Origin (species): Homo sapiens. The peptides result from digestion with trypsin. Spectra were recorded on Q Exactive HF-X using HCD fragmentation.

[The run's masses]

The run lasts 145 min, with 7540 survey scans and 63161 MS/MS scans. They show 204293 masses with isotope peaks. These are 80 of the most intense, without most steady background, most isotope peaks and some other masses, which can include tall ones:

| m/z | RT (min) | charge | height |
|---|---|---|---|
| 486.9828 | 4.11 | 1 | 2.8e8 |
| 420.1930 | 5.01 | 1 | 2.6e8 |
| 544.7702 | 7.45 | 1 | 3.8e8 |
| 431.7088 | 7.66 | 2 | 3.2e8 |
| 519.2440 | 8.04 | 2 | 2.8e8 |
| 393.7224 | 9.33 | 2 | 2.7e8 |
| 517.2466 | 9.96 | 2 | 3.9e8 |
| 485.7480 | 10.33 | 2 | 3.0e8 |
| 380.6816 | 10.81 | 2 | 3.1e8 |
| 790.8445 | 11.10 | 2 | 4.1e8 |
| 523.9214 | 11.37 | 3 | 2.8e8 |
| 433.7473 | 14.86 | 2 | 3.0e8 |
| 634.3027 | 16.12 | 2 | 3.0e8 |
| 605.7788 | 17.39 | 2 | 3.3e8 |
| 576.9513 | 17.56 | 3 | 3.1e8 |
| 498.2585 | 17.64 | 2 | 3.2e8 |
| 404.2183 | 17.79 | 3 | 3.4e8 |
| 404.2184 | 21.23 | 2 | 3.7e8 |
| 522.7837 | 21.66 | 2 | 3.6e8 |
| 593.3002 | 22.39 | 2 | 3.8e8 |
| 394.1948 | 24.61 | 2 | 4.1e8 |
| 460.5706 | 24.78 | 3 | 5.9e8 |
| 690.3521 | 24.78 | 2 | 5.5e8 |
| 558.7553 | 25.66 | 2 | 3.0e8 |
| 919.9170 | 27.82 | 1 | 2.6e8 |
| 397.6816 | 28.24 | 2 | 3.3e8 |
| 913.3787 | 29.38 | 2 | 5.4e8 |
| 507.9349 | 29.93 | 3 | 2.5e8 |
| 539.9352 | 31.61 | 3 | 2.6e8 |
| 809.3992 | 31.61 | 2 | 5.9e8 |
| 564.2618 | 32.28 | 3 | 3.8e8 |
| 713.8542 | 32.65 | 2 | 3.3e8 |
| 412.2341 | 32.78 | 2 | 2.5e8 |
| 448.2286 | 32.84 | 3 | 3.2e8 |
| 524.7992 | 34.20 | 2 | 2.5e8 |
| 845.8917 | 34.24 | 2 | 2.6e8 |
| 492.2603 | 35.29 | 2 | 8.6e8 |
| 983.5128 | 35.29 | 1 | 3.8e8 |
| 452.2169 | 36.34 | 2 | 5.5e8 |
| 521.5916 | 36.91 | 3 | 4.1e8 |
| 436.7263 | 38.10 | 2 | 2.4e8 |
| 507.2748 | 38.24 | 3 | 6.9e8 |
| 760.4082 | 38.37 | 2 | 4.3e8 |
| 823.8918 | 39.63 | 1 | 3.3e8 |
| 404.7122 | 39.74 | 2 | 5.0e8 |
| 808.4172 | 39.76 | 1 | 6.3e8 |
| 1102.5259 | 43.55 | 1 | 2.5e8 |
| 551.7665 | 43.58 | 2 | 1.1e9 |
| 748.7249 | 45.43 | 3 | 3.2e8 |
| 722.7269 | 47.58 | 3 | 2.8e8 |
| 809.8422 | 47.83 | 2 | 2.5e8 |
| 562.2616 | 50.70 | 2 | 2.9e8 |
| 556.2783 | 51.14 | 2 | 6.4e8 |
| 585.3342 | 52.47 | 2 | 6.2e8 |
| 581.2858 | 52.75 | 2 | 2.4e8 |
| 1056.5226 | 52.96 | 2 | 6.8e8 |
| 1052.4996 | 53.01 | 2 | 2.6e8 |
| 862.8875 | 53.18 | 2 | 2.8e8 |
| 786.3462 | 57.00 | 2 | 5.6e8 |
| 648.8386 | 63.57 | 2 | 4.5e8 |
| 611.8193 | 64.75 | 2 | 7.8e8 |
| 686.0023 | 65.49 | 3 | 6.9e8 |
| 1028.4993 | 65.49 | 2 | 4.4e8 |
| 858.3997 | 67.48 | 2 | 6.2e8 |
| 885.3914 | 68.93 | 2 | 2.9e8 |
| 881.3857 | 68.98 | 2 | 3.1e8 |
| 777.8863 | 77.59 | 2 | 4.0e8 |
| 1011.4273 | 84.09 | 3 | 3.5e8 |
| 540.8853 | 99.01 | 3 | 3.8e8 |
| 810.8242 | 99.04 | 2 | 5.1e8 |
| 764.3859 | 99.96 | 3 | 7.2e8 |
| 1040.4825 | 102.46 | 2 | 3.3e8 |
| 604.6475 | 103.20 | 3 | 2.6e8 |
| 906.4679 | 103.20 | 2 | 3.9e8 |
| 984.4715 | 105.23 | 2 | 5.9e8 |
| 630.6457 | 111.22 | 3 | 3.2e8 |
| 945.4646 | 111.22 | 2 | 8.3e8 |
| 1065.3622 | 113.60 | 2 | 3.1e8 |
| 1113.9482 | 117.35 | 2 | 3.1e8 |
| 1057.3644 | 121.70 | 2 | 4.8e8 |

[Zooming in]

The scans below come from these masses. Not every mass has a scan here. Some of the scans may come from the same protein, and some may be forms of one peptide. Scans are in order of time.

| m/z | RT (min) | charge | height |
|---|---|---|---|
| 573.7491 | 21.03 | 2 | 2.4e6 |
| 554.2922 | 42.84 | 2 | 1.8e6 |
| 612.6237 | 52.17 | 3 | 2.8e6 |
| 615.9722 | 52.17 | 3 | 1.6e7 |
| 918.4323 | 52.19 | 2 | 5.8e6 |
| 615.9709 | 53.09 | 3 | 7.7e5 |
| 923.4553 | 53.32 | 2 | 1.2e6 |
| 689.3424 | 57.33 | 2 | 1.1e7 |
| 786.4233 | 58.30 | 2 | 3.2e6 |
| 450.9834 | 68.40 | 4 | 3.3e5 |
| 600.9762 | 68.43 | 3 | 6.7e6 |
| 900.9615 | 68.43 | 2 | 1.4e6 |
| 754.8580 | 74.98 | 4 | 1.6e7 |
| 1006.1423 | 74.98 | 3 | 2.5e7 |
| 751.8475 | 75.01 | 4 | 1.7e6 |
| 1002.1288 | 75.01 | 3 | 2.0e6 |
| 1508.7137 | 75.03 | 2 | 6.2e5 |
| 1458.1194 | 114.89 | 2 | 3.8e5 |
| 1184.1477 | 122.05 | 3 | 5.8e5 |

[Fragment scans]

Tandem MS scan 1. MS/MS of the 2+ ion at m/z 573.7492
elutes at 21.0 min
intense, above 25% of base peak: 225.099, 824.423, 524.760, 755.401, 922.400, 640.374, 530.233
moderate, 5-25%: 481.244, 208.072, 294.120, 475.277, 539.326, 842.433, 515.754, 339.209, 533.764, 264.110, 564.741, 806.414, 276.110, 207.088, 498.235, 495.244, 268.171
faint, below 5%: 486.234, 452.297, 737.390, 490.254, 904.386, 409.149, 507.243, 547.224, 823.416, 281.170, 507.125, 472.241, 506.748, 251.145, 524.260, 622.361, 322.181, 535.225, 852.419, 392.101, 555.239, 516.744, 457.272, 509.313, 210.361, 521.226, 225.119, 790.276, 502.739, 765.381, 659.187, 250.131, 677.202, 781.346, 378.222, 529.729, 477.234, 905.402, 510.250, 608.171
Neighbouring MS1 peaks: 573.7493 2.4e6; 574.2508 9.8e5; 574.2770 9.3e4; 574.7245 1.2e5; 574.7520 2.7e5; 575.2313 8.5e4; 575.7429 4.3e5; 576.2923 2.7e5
Peak annotations: y2 (268.171) | y3 (339.209) | y4 (452.297) | y5 (539.326) | y6 (640.374) | y7 (755.401) | y8 (922.400) | y9^2 (530.233) | b2 (225.099) | b3 (392.101) | b4 (507.125) | b5 (608.171) | y2-NH3 (251.145) | y3-NH3 (322.181) | y6-H2O (622.361) | y7-H2O (737.390) | y8-H3PO4 (824.423) | y8-H2O (904.386) | y9-H3PO4^2 (481.244) | y9-H2O^2 (521.226) | b2-H2O (207.088) | b3-H3PO4 (294.120) | b4-H3PO4 (409.149) | b7-H2O (790.276) | b8-H3PO4 (781.346) | prec-H3PO4^2 (524.760) | prec-H2O^2 (564.741)
Candidate peptides:
- SHS(+79.97)DTSIASR(+6.02)	0.99
From: Run domain Beclin-1-interacting and cysteine-rich domain-containing protein (RUBCN, Q92622)

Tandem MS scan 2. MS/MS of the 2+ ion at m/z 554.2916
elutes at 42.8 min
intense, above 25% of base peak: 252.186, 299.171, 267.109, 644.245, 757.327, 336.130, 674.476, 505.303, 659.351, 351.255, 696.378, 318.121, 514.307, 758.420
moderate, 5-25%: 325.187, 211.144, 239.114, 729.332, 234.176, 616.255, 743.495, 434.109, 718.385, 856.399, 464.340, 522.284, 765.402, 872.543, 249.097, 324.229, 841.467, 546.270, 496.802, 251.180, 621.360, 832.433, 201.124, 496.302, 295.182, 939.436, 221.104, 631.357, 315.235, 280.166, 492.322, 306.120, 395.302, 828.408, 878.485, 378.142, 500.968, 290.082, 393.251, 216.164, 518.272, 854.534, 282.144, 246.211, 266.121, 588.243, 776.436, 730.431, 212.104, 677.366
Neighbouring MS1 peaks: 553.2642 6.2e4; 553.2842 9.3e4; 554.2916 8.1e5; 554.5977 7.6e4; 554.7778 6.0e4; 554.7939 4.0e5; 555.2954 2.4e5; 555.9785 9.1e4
Peak annotations: y2 (252.186) | y3 (351.255) | y4 (464.340) | y6 (674.476) | y7 (841.467) | b2 (267.109) | b3 (434.109) | b5 (644.245) | b6 (757.327) | b7 (856.399) | y2-H2O (234.176) | y7-H3PO4 (743.495) | y8-H3PO4 (872.543) | b2-H2O (249.097) | b3-H3PO4 (336.130) | b5-H3PO4 (546.270) | b6-H3PO4 (659.351) | b7-H3PO4 (758.420) | b8-H2O (939.436) | a2 (239.114) | a5 (616.255) | a6 (729.332) | a7 (828.408) | prec-H3PO4^2 (505.303) | VT internal (201.124) | PL internal (211.144) | PLL internal (324.229) | S(+79.97)PL internal (378.142)
Candidate peptides:
- HES(+79.97)PLLVTK(+4.03)	0.99
From: Run domain Beclin-1-interacting and cysteine-rich domain-containing protein (RUBCN, Q92622)

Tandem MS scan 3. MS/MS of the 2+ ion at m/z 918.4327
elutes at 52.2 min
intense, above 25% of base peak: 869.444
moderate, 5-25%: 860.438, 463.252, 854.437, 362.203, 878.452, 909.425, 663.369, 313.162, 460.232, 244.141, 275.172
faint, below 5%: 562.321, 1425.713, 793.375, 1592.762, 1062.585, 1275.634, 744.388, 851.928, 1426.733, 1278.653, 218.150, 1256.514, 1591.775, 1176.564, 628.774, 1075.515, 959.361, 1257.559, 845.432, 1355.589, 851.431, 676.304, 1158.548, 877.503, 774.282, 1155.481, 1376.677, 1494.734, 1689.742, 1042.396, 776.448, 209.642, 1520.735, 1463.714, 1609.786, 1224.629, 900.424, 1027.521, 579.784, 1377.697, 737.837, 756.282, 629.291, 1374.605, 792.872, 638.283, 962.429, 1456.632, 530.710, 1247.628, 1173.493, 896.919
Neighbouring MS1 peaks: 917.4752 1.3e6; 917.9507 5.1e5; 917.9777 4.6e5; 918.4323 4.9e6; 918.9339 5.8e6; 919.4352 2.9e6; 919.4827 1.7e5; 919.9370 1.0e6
Peak annotations: y2 (218.150) | y3 (275.172) | y4 (362.203) | y5 (463.252) | y6 (562.321) | y7 (663.369) | y8 (776.448) | y9 (877.503) | y11 (1062.585) | y13 (1278.653) | y14 (1425.713) | b2 (244.141) | b6 (774.282) | b8 (959.361) | b9^2 (530.710) | b10 (1173.493) | b13^2 (737.837) | b16 (1689.742) | y15-H3PO4 (1494.734) | b3-H3PO4 (313.162) | b4-H3PO4 (460.232) | b6-H3PO4 (676.304) | b6-H2O (756.282) | b9-H3PO4 (962.429) | b9-H2O (1042.396) | b10-H3PO4 (1075.515) | b10-H2O (1155.481) | b11-H3PO4 (1176.564) | b11-H2O^2 (628.774) | b12-H3PO4 (1275.634) | b12-H2O (1355.589) | b13-H3PO4 (1376.677) | b13-H2O (1456.632) | b14-H3PO4 (1463.714) | b15-H3PO4 (1520.735) | b16-H3PO4 (1591.775) | prec-H3PO4^2 (869.444) | prec-H2O^2 (909.425)
Candidate peptides:
- RSS(+79.97)FSEGQTLTVTSGAK	0.95
From: Run domain Beclin-1-interacting and cysteine-rich domain-containing protein (RUBCN, Q92622)

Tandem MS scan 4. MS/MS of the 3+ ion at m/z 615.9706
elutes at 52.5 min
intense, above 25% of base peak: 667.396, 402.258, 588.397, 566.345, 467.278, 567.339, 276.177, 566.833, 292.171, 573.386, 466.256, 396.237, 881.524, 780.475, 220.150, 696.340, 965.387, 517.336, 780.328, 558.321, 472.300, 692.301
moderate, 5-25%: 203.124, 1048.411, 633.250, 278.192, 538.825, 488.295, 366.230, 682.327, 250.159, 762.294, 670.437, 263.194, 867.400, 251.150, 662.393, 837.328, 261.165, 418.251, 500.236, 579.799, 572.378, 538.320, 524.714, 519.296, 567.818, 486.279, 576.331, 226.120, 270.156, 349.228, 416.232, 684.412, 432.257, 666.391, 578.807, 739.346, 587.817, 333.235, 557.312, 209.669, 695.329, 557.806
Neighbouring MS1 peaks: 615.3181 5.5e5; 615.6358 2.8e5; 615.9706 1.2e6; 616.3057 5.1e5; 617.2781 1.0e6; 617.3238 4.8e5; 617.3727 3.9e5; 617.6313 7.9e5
Peak annotations: y4 (366.230) | y5 (467.278) | y6 (566.345) | y7 (667.396) | y8 (780.475) | y9 (881.524) | b2 (250.159) | b7 (837.328) | b8 (965.387) | y9-H2O^2 (432.257) | b4-H3PO4 (466.256) | b5-H2O (633.250) | b6-H3PO4 (682.327) | b6-H2O (762.294) | b7-H3PO4 (739.346) | b8-H3PO4 (867.400) | b9-H2O (1048.411) | b9-H2O^2 (524.714)
Candidate peptides:
- R(+6.02)SS(+79.97)FSEGQTLTVTSGAK(+4.03)	0.60
- R(+6.02)S(+79.97)SFSEGQTLTVTSGAK(+4.03)	0.35
From: Run domain Beclin-1-interacting and cysteine-rich domain-containing protein (RUBCN, Q92622)

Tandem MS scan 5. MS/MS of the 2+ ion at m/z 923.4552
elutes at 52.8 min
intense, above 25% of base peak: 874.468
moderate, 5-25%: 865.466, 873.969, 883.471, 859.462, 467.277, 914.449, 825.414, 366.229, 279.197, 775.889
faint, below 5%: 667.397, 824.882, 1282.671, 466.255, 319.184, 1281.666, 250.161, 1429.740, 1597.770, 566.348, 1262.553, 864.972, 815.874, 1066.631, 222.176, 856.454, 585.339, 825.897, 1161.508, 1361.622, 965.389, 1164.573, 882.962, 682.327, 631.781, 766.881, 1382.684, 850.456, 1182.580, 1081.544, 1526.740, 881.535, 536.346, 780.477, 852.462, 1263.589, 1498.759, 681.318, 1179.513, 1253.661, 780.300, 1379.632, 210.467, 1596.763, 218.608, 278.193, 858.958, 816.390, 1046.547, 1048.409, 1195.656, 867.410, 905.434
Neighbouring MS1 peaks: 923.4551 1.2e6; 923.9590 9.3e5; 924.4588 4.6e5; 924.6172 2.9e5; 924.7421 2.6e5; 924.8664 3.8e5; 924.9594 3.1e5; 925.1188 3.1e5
Peak annotations: y2 (222.176) | y3 (279.197) | y4 (366.229) | y5 (467.277) | y6 (566.348) | y7 (667.397) | y8 (780.477) | y9 (881.535) | y12 (1195.656) | y13 (1282.671) | y14 (1429.740) | y15 (1596.763) | b2 (250.161) | b6 (780.300) | b8 (965.389) | b10 (1179.513) | b12 (1379.632) | y15-H3PO4 (1498.759) | b3-H3PO4 (319.184) | b4-H3PO4 (466.255) | b6-H3PO4 (682.327) | b8-H3PO4 (867.410) | b9-H2O (1048.409) | b10-H3PO4 (1081.544) | b10-H2O (1161.508) | b11-H3PO4 (1182.580) | b11-H2O (1262.553) | b11-H2O^2 (631.781) | b12-H3PO4 (1281.666) | b12-H2O (1361.622) | b12-H2O^2 (681.318) | b13-H3PO4 (1382.684) | b15-H3PO4 (1526.740) | b16-H3PO4 (1597.770) | prec-H3PO4^2 (874.468) | prec-H2O^2 (914.449)
Candidate peptides:
- R(+6.02)SS(+79.97)FSEGQTLTVTSGAK(+4.03)	0.95
From: Run domain Beclin-1-interacting and cysteine-rich domain-containing protein (RUBCN, Q92622)

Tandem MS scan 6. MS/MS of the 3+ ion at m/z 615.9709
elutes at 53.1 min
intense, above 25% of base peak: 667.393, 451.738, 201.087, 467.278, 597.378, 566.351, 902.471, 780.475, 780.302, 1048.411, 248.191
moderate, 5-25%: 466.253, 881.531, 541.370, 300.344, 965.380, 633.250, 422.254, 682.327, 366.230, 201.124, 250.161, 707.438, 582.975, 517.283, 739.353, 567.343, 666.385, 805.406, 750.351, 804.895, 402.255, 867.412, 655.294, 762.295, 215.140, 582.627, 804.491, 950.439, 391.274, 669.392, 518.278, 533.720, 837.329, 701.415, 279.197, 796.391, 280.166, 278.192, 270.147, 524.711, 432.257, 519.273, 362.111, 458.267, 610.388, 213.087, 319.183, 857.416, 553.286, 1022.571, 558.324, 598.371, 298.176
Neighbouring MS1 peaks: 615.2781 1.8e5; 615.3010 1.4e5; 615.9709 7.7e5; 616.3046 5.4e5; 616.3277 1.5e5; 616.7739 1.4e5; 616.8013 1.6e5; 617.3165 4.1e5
Same neutral mass as scan 5, in a different charge state and at about the same time. Recurring here: that scan's b8, y3, y4, y5, y6, y7, y8 and y9.
Peak annotations: y3 (279.197) | y4 (366.230) | y5 (467.278) | y6 (566.351) | y7 (667.393) | y8 (780.475) | y9 (881.531) | b2 (250.161) | b6 (780.302) | b7 (837.329) | b8 (965.380) | b9^2 (533.720) | y9-H2O^2 (432.257) | b3-H3PO4 (319.183) | b4-H3PO4 (466.253) | b5-H3PO4 (553.286) | b5-H2O (633.250) | b6-H3PO4 (682.327) | b6-H2O (762.295) | b7-H3PO4 (739.353) | b8-H3PO4 (867.412) | b9-H2O (1048.411) | b9-H2O^2 (524.711) | TV internal (201.124) | TL internal (215.140)
Candidate peptides:
- R(+6.02)SS(+79.97)FSEGQTLTVTSGAK(+4.03)	0.75
- R(+6.02)S(+79.97)SFSEGQTLTVTSGAK(+4.03)	0.25
From: Run domain Beclin-1-interacting and cysteine-rich domain-containing protein (RUBCN, Q92622)

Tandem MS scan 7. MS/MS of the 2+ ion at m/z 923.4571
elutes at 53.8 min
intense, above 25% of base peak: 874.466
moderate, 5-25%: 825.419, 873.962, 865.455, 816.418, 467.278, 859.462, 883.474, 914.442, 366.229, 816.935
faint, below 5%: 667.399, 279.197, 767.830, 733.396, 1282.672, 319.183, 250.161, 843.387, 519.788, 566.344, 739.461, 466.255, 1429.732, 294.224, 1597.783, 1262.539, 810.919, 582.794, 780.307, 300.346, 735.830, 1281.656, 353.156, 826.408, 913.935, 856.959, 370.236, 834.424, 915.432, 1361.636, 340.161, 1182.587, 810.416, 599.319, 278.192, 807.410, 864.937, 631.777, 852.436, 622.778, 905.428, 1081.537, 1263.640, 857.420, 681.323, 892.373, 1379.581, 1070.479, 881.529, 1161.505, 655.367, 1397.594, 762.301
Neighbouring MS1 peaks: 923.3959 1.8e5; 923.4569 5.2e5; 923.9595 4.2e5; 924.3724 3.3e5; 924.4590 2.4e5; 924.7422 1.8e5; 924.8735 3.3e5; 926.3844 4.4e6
Same precursor as scan 5. Recurring here: scan 5's y3, y4, y5, y6, y7, y9, y13 and y14.
Peak annotations: y3 (279.197) | y4 (366.229) | y5 (467.278) | y6 (566.344) | y7 (667.399) | y9 (881.529) | y13 (1282.672) | y14 (1429.732) | b2 (250.161) | b6 (780.307) | b3-H3PO4 (319.183) | b4-H3PO4 (466.255) | b6-H2O (762.301) | b10-H3PO4 (1081.537) | b10-H2O (1161.505) | b11-H3PO4 (1182.587) | b11-H2O (1262.539) | b11-H2O^2 (631.777) | b12-H3PO4 (1281.656) | b12-H2O (1361.636) | b12-H2O^2 (681.323) | b16-H3PO4 (1597.783) | prec-H3PO4^2 (874.466) | prec-H2O^2 (914.442)
Candidate peptides:
- R(+6.02)SS(+79.97)FSEGQTLTVTSGAK(+4.03)	0.80
- R(+6.02)S(+79.97)SFSEGQTLTVTSGAK(+4.03)	0.20
From: Run domain Beclin-1-interacting and cysteine-rich domain-containing protein (RUBCN, Q92622)

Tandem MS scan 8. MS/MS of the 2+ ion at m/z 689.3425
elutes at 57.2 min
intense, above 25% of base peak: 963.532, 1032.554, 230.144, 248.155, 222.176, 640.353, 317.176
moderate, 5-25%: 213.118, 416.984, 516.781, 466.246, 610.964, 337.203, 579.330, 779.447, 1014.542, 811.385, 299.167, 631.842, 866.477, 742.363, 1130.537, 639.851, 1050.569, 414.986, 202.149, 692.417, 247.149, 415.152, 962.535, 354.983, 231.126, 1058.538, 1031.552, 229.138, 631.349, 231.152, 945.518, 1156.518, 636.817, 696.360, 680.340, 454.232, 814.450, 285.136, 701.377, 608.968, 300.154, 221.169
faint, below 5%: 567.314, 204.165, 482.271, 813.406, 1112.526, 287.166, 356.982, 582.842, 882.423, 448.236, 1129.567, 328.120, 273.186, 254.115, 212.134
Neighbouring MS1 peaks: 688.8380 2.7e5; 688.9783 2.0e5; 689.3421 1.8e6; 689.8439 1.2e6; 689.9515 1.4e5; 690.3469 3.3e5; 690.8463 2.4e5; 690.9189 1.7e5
Peak annotations: y2 (222.176) | y3 (337.203) | y4 (466.246) | y5 (579.330) | y6 (692.417) | y7 (779.447) | y8 (866.477) | y9 (963.532) | y9^2 (482.271) | y10 (1130.537) | b2 (248.155) | b3 (415.152) | b10 (1156.518) | y2-H2O (204.165) | y4-H2O (448.236) | y9-H2O (945.518) | y10-H3PO4 (1032.554) | y10-H2O (1112.526) | y10-H3PO4^2 (516.781) | y11-H3PO4^2 (582.842) | b2-H2O (230.144) | b2-NH3 (231.126) | b3-H3PO4 (317.176) | b7-H3PO4 (701.377) | b10-H3PO4 (1058.538) | b11-H3PO4 (1129.567) | prec-H3PO4^2 (640.353) | prec-H2O^2 (680.340)
Candidate peptides:
- DK(+4.03)S(+79.97)PSSLLEDAK(+4.03)	0.99
From: Tyrosine-protein kinase ABL2 (ABL2, P42684)

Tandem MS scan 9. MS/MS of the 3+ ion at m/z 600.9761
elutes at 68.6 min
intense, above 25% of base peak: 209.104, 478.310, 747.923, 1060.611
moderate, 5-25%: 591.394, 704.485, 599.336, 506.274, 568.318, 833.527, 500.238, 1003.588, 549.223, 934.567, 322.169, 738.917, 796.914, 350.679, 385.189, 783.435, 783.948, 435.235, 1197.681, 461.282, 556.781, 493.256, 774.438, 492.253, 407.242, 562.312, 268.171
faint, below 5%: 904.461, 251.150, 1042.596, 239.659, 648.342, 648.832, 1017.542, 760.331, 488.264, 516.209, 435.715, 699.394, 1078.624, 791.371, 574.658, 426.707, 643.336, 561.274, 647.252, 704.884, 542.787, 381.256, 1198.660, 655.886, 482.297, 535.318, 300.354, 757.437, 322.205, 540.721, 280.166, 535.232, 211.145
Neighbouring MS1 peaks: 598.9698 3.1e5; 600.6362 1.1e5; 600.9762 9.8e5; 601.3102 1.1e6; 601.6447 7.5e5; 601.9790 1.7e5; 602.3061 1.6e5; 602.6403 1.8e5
Peak annotations: y2 (268.171) | y3 (381.256) | y4 (478.310) | y4^2 (239.659) | y5 (591.394) | y6 (704.485) | y7 (833.527) | y8 (934.567) | y14^2 (796.914) | b2 (209.104) | b5 (506.274) | b6 (643.336) | b6^2 (322.169) | b7^2 (350.679) | b10^2 (549.223) | y4-NH3 (461.282) | y9-H3PO4 (1003.588) | y10-H3PO4 (1060.611) | y11-H3PO4 (1197.681) | y11-H3PO4^2 (599.336) | y12-H3PO4^2 (655.886) | y13-H3PO4^2 (699.394) | y14-H3PO4^2 (747.923) | y15-H3PO4^2 (783.435) | b5-H2O (488.264) | b8-H3PO4^2 (385.189) | b9-H3PO4^2 (435.715) | b10-H3PO4^2 (500.238) | b11-H3PO4^2 (556.781) | prec-H3PO4^3 (568.318) | LP internal (211.145) | LH internal (251.150) | PSLH internal (435.235)
Candidate peptides:
- HAPSLHGS(+79.97)TELLPLSR(+6.02)	0.98
From: Rab GTPase-binding effector protein 2 (RABEP2, Q9H5N1)

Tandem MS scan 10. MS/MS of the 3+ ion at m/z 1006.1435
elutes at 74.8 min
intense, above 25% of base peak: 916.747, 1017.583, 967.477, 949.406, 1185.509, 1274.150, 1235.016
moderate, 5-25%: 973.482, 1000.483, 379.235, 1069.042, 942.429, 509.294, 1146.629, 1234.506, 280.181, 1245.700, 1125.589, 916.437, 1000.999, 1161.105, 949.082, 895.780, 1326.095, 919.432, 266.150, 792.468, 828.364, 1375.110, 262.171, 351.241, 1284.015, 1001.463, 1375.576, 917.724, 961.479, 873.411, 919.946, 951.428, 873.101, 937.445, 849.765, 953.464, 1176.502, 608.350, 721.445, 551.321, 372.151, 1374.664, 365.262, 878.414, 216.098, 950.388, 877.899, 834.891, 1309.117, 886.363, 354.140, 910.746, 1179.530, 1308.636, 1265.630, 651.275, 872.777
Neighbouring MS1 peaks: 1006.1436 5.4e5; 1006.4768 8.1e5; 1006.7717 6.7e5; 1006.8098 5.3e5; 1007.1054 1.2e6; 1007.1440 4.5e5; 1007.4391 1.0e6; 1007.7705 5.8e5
Peak annotations: y3 (365.262) | y5 (608.350) | y7 (792.468) | y9 (1017.583) | y9^2 (509.294) | y10 (1146.629) | y11 (1245.700) | y18^2 (1069.042) | y19^2 (1125.589) | y20^2 (1161.105) | y22^2 (1274.150) | b3 (216.098) | b11 (1179.530) | b16^2 (886.363) | y22-NH3^2 (1265.630) | b5-H3PO4 (372.151) | b18-H3PO4^2 (951.428) | prec-H3PO4^3 (973.482) | prec-NH3^3 (1000.483)
Candidate peptides:
- TGGSS(+79.97)PEALHR(+6.02)PYGC(+57.02)DVEPQALNEAIR(+6.02)	0.75
- TGGS(+79.97)SPEALHR(+6.02)PYGC(+57.02)DVEPQALNEAIR(+6.02)	0.15
- T(+79.97)GGSSPEALHR(+6.02)PYGC(+57.02)DVEPQALNEAIR(+6.02)	0.05
From: Tyrosine-protein kinase ABL2 (ABL2, P42684)

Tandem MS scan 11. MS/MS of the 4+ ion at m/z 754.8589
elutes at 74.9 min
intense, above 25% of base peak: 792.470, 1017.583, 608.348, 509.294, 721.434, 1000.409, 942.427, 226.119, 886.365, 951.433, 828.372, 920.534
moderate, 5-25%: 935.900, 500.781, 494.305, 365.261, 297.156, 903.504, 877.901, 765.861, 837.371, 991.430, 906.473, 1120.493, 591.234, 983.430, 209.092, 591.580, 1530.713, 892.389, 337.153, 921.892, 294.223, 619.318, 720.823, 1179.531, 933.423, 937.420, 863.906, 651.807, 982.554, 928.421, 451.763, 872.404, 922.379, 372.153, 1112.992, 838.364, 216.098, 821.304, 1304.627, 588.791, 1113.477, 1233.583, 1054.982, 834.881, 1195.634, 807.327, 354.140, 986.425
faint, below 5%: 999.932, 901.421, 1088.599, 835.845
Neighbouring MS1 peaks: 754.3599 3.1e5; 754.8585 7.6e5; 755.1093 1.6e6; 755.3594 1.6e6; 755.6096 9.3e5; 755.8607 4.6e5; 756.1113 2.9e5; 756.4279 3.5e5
Peak annotations: y2 (294.223) | y3 (365.261) | y4 (494.305) | y5 (608.348) | y6 (721.434) | y7 (792.470) | y8 (920.534) | y9 (1017.583) | y9^2 (509.294) | b3 (216.098) | b11 (1179.531) | b16^2 (886.365) | b17^2 (935.900) | y8-NH3 (903.504) | y8-H2O^2 (451.763) | y9-NH3^2 (500.781) | b5-H3PO4 (372.153) | b16-H3PO4^2 (837.371) | b18-H3PO4^2 (951.433) | PQ internal (226.119) | PQA internal (297.156)
Candidate peptides:
- TGGSS(+79.97)PEALHR(+6.02)PYGC(+57.02)DVEPQALNEAIR(+6.02)	0.75
- TGGS(+79.97)SPEALHR(+6.02)PYGC(+57.02)DVEPQALNEAIR(+6.02)	0.25
From: Tyrosine-protein kinase ABL2 (ABL2, P42684)

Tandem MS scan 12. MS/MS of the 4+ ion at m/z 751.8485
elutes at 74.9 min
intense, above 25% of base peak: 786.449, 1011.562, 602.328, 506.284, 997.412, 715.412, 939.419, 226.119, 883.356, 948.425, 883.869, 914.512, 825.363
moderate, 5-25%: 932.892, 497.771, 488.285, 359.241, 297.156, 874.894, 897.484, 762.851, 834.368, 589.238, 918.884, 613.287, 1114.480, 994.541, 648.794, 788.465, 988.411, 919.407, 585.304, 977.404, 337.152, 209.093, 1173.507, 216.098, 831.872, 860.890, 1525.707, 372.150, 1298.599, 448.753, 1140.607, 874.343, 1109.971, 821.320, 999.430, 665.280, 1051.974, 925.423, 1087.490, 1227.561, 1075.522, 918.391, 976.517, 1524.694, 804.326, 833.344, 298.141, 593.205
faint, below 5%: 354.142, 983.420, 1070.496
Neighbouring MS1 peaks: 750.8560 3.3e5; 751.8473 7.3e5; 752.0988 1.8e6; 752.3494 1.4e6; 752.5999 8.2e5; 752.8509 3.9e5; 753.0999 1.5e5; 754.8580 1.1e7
Peak annotations: y3 (359.241) | y4 (488.285) | y5 (602.328) | y6 (715.412) | y7 (786.449) | y8 (914.512) | y9 (1011.562) | y9^2 (506.284) | y10 (1140.607) | b3 (216.098) | b11 (1173.507) | b16^2 (883.356) | b16^3 (589.238) | b17^2 (932.892) | b18^2 (997.412) | b18^3 (665.280) | b20^2 (1109.971) | y5-NH3 (585.304) | y8-NH3 (897.484) | y8-H2O^2 (448.753) | y9-NH3 (994.541) | y9-NH3^2 (497.771) | b5-H3PO4 (372.150) | b11-H3PO4 (1075.522) | b16-H3PO4^2 (834.368) | b16-H2O^2 (874.343) | b18-H3PO4^2 (948.425) | b18-H2O^2 (988.411) | PQ internal (226.119) | PQA internal (297.156) | PEA internal (298.141) | PYGC(+57.02)D internal (593.205)
Candidate peptides:
- TGGSS(+79.97)PEALHRPYGC(+57.02)DVEPQALNEAIR	0.65
- TGGS(+79.97)SPEALHRPYGC(+57.02)DVEPQALNEAIR	0.20
From: Tyrosine-protein kinase ABL2 (ABL2, P42684)

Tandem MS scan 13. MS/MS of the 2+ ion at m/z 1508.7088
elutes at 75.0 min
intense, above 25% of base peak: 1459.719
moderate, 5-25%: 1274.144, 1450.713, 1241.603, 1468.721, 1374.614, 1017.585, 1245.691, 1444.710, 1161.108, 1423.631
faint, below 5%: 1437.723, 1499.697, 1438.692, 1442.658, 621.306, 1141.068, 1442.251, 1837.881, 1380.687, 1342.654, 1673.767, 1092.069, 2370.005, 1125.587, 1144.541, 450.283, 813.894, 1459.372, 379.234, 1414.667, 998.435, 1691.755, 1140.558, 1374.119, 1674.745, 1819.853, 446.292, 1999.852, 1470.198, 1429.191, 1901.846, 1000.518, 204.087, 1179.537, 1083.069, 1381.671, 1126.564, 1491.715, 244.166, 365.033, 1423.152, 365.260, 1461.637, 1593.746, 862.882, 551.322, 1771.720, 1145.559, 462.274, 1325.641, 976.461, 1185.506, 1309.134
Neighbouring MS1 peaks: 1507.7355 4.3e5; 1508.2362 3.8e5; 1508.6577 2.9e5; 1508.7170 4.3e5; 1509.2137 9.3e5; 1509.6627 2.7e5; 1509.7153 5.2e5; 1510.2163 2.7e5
Peak annotations: y3 (365.260) | y9 (1017.585) | y11 (1245.691) | y16 (1837.881) | y17^2 (1000.518) | y19^2 (1125.587) | y20^2 (1161.108) | y22^2 (1274.144) | b11 (1179.537) | b16 (1771.720) | b18 (1999.852) | y16-H2O (1819.853) | y25-H3PO4^2 (1380.687) | b16-H3PO4 (1673.767) | b18-H3PO4 (1901.846) | prec-H3PO4^2 (1459.719) | prec-H2O^2 (1499.697)
Candidate peptides:
- TGGSS(+79.97)PEALHR(+6.02)PYGC(+57.02)DVEPQALNEAIR(+6.02)	0.75
- TGGS(+79.97)SPEALHR(+6.02)PYGC(+57.02)DVEPQALNEAIR(+6.02)	0.10
From: Tyrosine-protein kinase ABL2 (ABL2, P42684)

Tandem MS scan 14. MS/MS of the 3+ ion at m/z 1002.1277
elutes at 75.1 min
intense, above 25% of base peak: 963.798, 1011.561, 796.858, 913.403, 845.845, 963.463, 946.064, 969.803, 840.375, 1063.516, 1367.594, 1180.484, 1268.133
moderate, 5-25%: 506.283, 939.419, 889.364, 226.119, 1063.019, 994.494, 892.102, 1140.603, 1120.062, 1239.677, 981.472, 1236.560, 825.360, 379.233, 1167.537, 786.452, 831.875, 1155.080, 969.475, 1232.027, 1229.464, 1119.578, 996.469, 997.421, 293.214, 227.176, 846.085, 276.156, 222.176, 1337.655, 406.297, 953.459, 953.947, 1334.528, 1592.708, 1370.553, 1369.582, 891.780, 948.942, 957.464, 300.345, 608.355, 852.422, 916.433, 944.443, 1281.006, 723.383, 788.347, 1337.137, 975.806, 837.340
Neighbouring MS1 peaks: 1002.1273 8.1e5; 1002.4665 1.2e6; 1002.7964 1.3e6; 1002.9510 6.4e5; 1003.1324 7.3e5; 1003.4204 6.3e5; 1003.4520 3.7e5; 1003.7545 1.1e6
Peak annotations: y7 (786.452) | y9 (1011.561) | y9^2 (506.283) | y10 (1140.603) | y11 (1239.677) | y16^2 (916.433) | y17^2 (994.494) | y18^2 (1063.019) | y19^2 (1119.578) | y20^2 (1155.080) | y22^2 (1268.133) | b18^2 (997.421) | y12-NH3 (1337.655) | prec-H3PO4^3 (969.475) | prec-NH3^3 (996.469) | prec-H3PO4^3 M+1 (969.803) | y18^2 M+1 (1063.516)
Candidate peptides:
- TGGSS(+79.97)PEALHRPYGC(+57.02)DVEPQALNEAIR	0.50
- T(+79.97)GGSSPEALHRPYGC(+57.02)DVEPQALNEAIR	0.25
- TGGS(+79.97)SPEALHRPYGC(+57.02)DVEPQALNEAIR	0.10
From: Tyrosine-protein kinase ABL2 (ABL2, P42684)

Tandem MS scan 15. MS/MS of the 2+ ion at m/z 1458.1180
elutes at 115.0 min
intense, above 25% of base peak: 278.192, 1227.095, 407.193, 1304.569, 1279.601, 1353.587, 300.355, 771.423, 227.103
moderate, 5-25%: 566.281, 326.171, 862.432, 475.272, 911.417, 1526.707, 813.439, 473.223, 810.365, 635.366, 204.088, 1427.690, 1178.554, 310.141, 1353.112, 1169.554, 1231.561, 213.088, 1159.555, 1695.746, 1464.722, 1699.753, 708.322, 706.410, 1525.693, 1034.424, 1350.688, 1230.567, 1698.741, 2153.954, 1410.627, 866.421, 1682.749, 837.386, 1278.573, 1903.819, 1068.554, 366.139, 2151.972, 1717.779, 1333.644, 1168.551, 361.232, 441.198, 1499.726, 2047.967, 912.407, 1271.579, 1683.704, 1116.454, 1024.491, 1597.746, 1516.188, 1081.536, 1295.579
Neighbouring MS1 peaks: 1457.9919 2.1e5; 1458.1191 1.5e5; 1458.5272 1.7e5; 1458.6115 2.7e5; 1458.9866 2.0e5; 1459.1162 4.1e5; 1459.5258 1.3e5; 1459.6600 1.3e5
Peak annotations: y2 (278.192) | y6 (810.365) | y7 (911.417) | y8 (1024.491) | y10 (1168.551) | y14 (1525.693) | y3-H3PO4 (361.232) | y3-H2O (441.198) | y7-H3PO4 (813.439) | y18-H2O^2 (912.407) | y10 M+1 (1169.554) | y14 M+1 (1526.707)
Candidate peptides:
- NLC(+57.02)NDDGGGGGGSGTAGGGWSGITGFFT(+79.97)PR(+6.02)	0.90
From: Tyrosine-protein kinase ABL2 (ABL2, P42684)

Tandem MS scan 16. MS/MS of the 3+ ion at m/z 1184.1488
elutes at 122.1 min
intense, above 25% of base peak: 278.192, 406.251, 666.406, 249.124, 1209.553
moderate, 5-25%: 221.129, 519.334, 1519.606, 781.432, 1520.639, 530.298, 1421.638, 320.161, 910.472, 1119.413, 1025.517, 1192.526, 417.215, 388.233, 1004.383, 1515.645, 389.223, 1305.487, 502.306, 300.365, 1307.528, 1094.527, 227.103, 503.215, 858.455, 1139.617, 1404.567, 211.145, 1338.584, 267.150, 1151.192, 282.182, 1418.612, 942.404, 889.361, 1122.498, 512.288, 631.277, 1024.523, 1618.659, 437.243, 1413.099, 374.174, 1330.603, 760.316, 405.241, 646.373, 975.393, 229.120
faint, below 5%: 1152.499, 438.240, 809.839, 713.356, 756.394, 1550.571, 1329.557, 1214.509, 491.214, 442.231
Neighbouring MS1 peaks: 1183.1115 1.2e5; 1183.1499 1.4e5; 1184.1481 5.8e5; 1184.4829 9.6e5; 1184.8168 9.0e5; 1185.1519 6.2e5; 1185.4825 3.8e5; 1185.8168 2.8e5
Peak annotations: y2 (278.192) | y3 (406.251) | y4 (519.334) | y5 (666.406) | y6 (781.432) | y7 (910.472) | y10 (1307.528) | b2 (249.124) | b3 (320.161) | b4 (417.215) | b5 (530.298) | b7 (756.394) | y3-NH3 (389.223) | y4-NH3 (502.306) | y9-H3PO4 (1094.527) | y10-H3PO4 (1209.553) | y11-H3PO4 (1338.584) | y12-H3PO4 (1519.606) | y13-H3PO4^2 (809.839) | b5-H2O (512.288) | a2 (221.129) | PL internal (211.145) | PE internal (227.103) | EV internal (229.120) | APL internal (282.182) | PEF internal (374.174) | PLPE internal (437.243) | PEFE internal (503.215) | PEFEQ internal (631.277) | PLPEFE internal (713.356) | PEFEQE internal (760.316)
Candidate peptides:
- TFAPLPEFEQEEDDGEVT(+79.97)EDS(+79.97)DEDFIQPR(+6.02)	0.99
From: E3 ubiquitin-protein ligase TRIM33 (TRIM33, Q9UPN9)

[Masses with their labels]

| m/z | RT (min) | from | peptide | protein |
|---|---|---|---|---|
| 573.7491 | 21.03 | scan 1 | SHS(+79.97)DTSIASR(+6.02) | RUBCN |
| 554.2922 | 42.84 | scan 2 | HES(+79.97)PLLVTK(+4.03) | RUBCN |
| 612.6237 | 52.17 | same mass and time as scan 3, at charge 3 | RSS(+79.97)FSEGQTLTVTSGAK | RUBCN |
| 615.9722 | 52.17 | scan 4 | R(+6.02)SS(+79.97)FSEGQTLTVTSGAK(+4.03) (site uncertain) | RUBCN |
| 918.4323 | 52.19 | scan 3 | RSS(+79.97)FSEGQTLTVTSGAK | RUBCN |
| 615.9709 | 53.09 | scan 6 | R(+6.02)SS(+79.97)FSEGQTLTVTSGAK(+4.03) (site uncertain) | RUBCN |
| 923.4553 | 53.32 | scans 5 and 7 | R(+6.02)SS(+79.97)FSEGQTLTVTSGAK(+4.03) | RUBCN |
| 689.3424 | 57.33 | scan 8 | DK(+4.03)S(+79.97)PSSLLEDAK(+4.03) | ABL2 |
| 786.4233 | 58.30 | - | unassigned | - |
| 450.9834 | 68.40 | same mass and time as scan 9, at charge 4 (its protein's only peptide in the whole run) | HAPSLHGS(+79.97)TELLPLSR(+6.02) | RABEP2 (rests on one peptide) |
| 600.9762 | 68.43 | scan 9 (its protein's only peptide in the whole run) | HAPSLHGS(+79.97)TELLPLSR(+6.02) | RABEP2 (rests on one peptide) |
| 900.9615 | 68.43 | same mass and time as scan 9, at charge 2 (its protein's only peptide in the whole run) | HAPSLHGS(+79.97)TELLPLSR(+6.02) | RABEP2 (rests on one peptide) |
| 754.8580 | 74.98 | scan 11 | TGGSS(+79.97)PEALHR(+6.02)PYGC(+57.02)DVEPQALNEAIR(+6.02) (site uncertain) | ABL2 |
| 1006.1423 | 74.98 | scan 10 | TGGSS(+79.97)PEALHR(+6.02)PYGC(+57.02)DVEPQALNEAIR(+6.02) (site uncertain) | ABL2 |
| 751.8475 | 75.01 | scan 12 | TGGSS(+79.97)PEALHRPYGC(+57.02)DVEPQALNEAIR (site uncertain) | ABL2 |
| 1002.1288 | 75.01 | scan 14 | TGGSS(+79.97)PEALHRPYGC(+57.02)DVEPQALNEAIR (site uncertain) | ABL2 |
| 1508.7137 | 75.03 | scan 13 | TGGSS(+79.97)PEALHR(+6.02)PYGC(+57.02)DVEPQALNEAIR(+6.02) (site uncertain) | ABL2 |
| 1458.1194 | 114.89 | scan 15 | NLC(+57.02)NDDGGGGGGSGTAGGGWSGITGFFT(+79.97)PR(+6.02) | ABL2 |
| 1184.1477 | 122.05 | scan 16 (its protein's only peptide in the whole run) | TFAPLPEFEQEEDDGEVT(+79.97)EDS(+79.97)DEDFIQPR(+6.02) | TRIM33 (rests on one peptide) |

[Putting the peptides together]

- Scans 1, 2, 3, 4, 5, 6 and 7: 3 peptides of Run domain Beclin-1-interacting and cysteine-rich domain-containing protein (RUBCN, Q92622). These scans cover residues 195-203, 386-402 and 408-417 of its 972 residues.
- Scans 8, 10, 11, 12, 13, 14 and 15: 3 peptides of Tyrosine-protein kinase ABL2 (ABL2, P42684). These scans cover residues 68-94, 629-640 and 726-755 of its 1182 residues.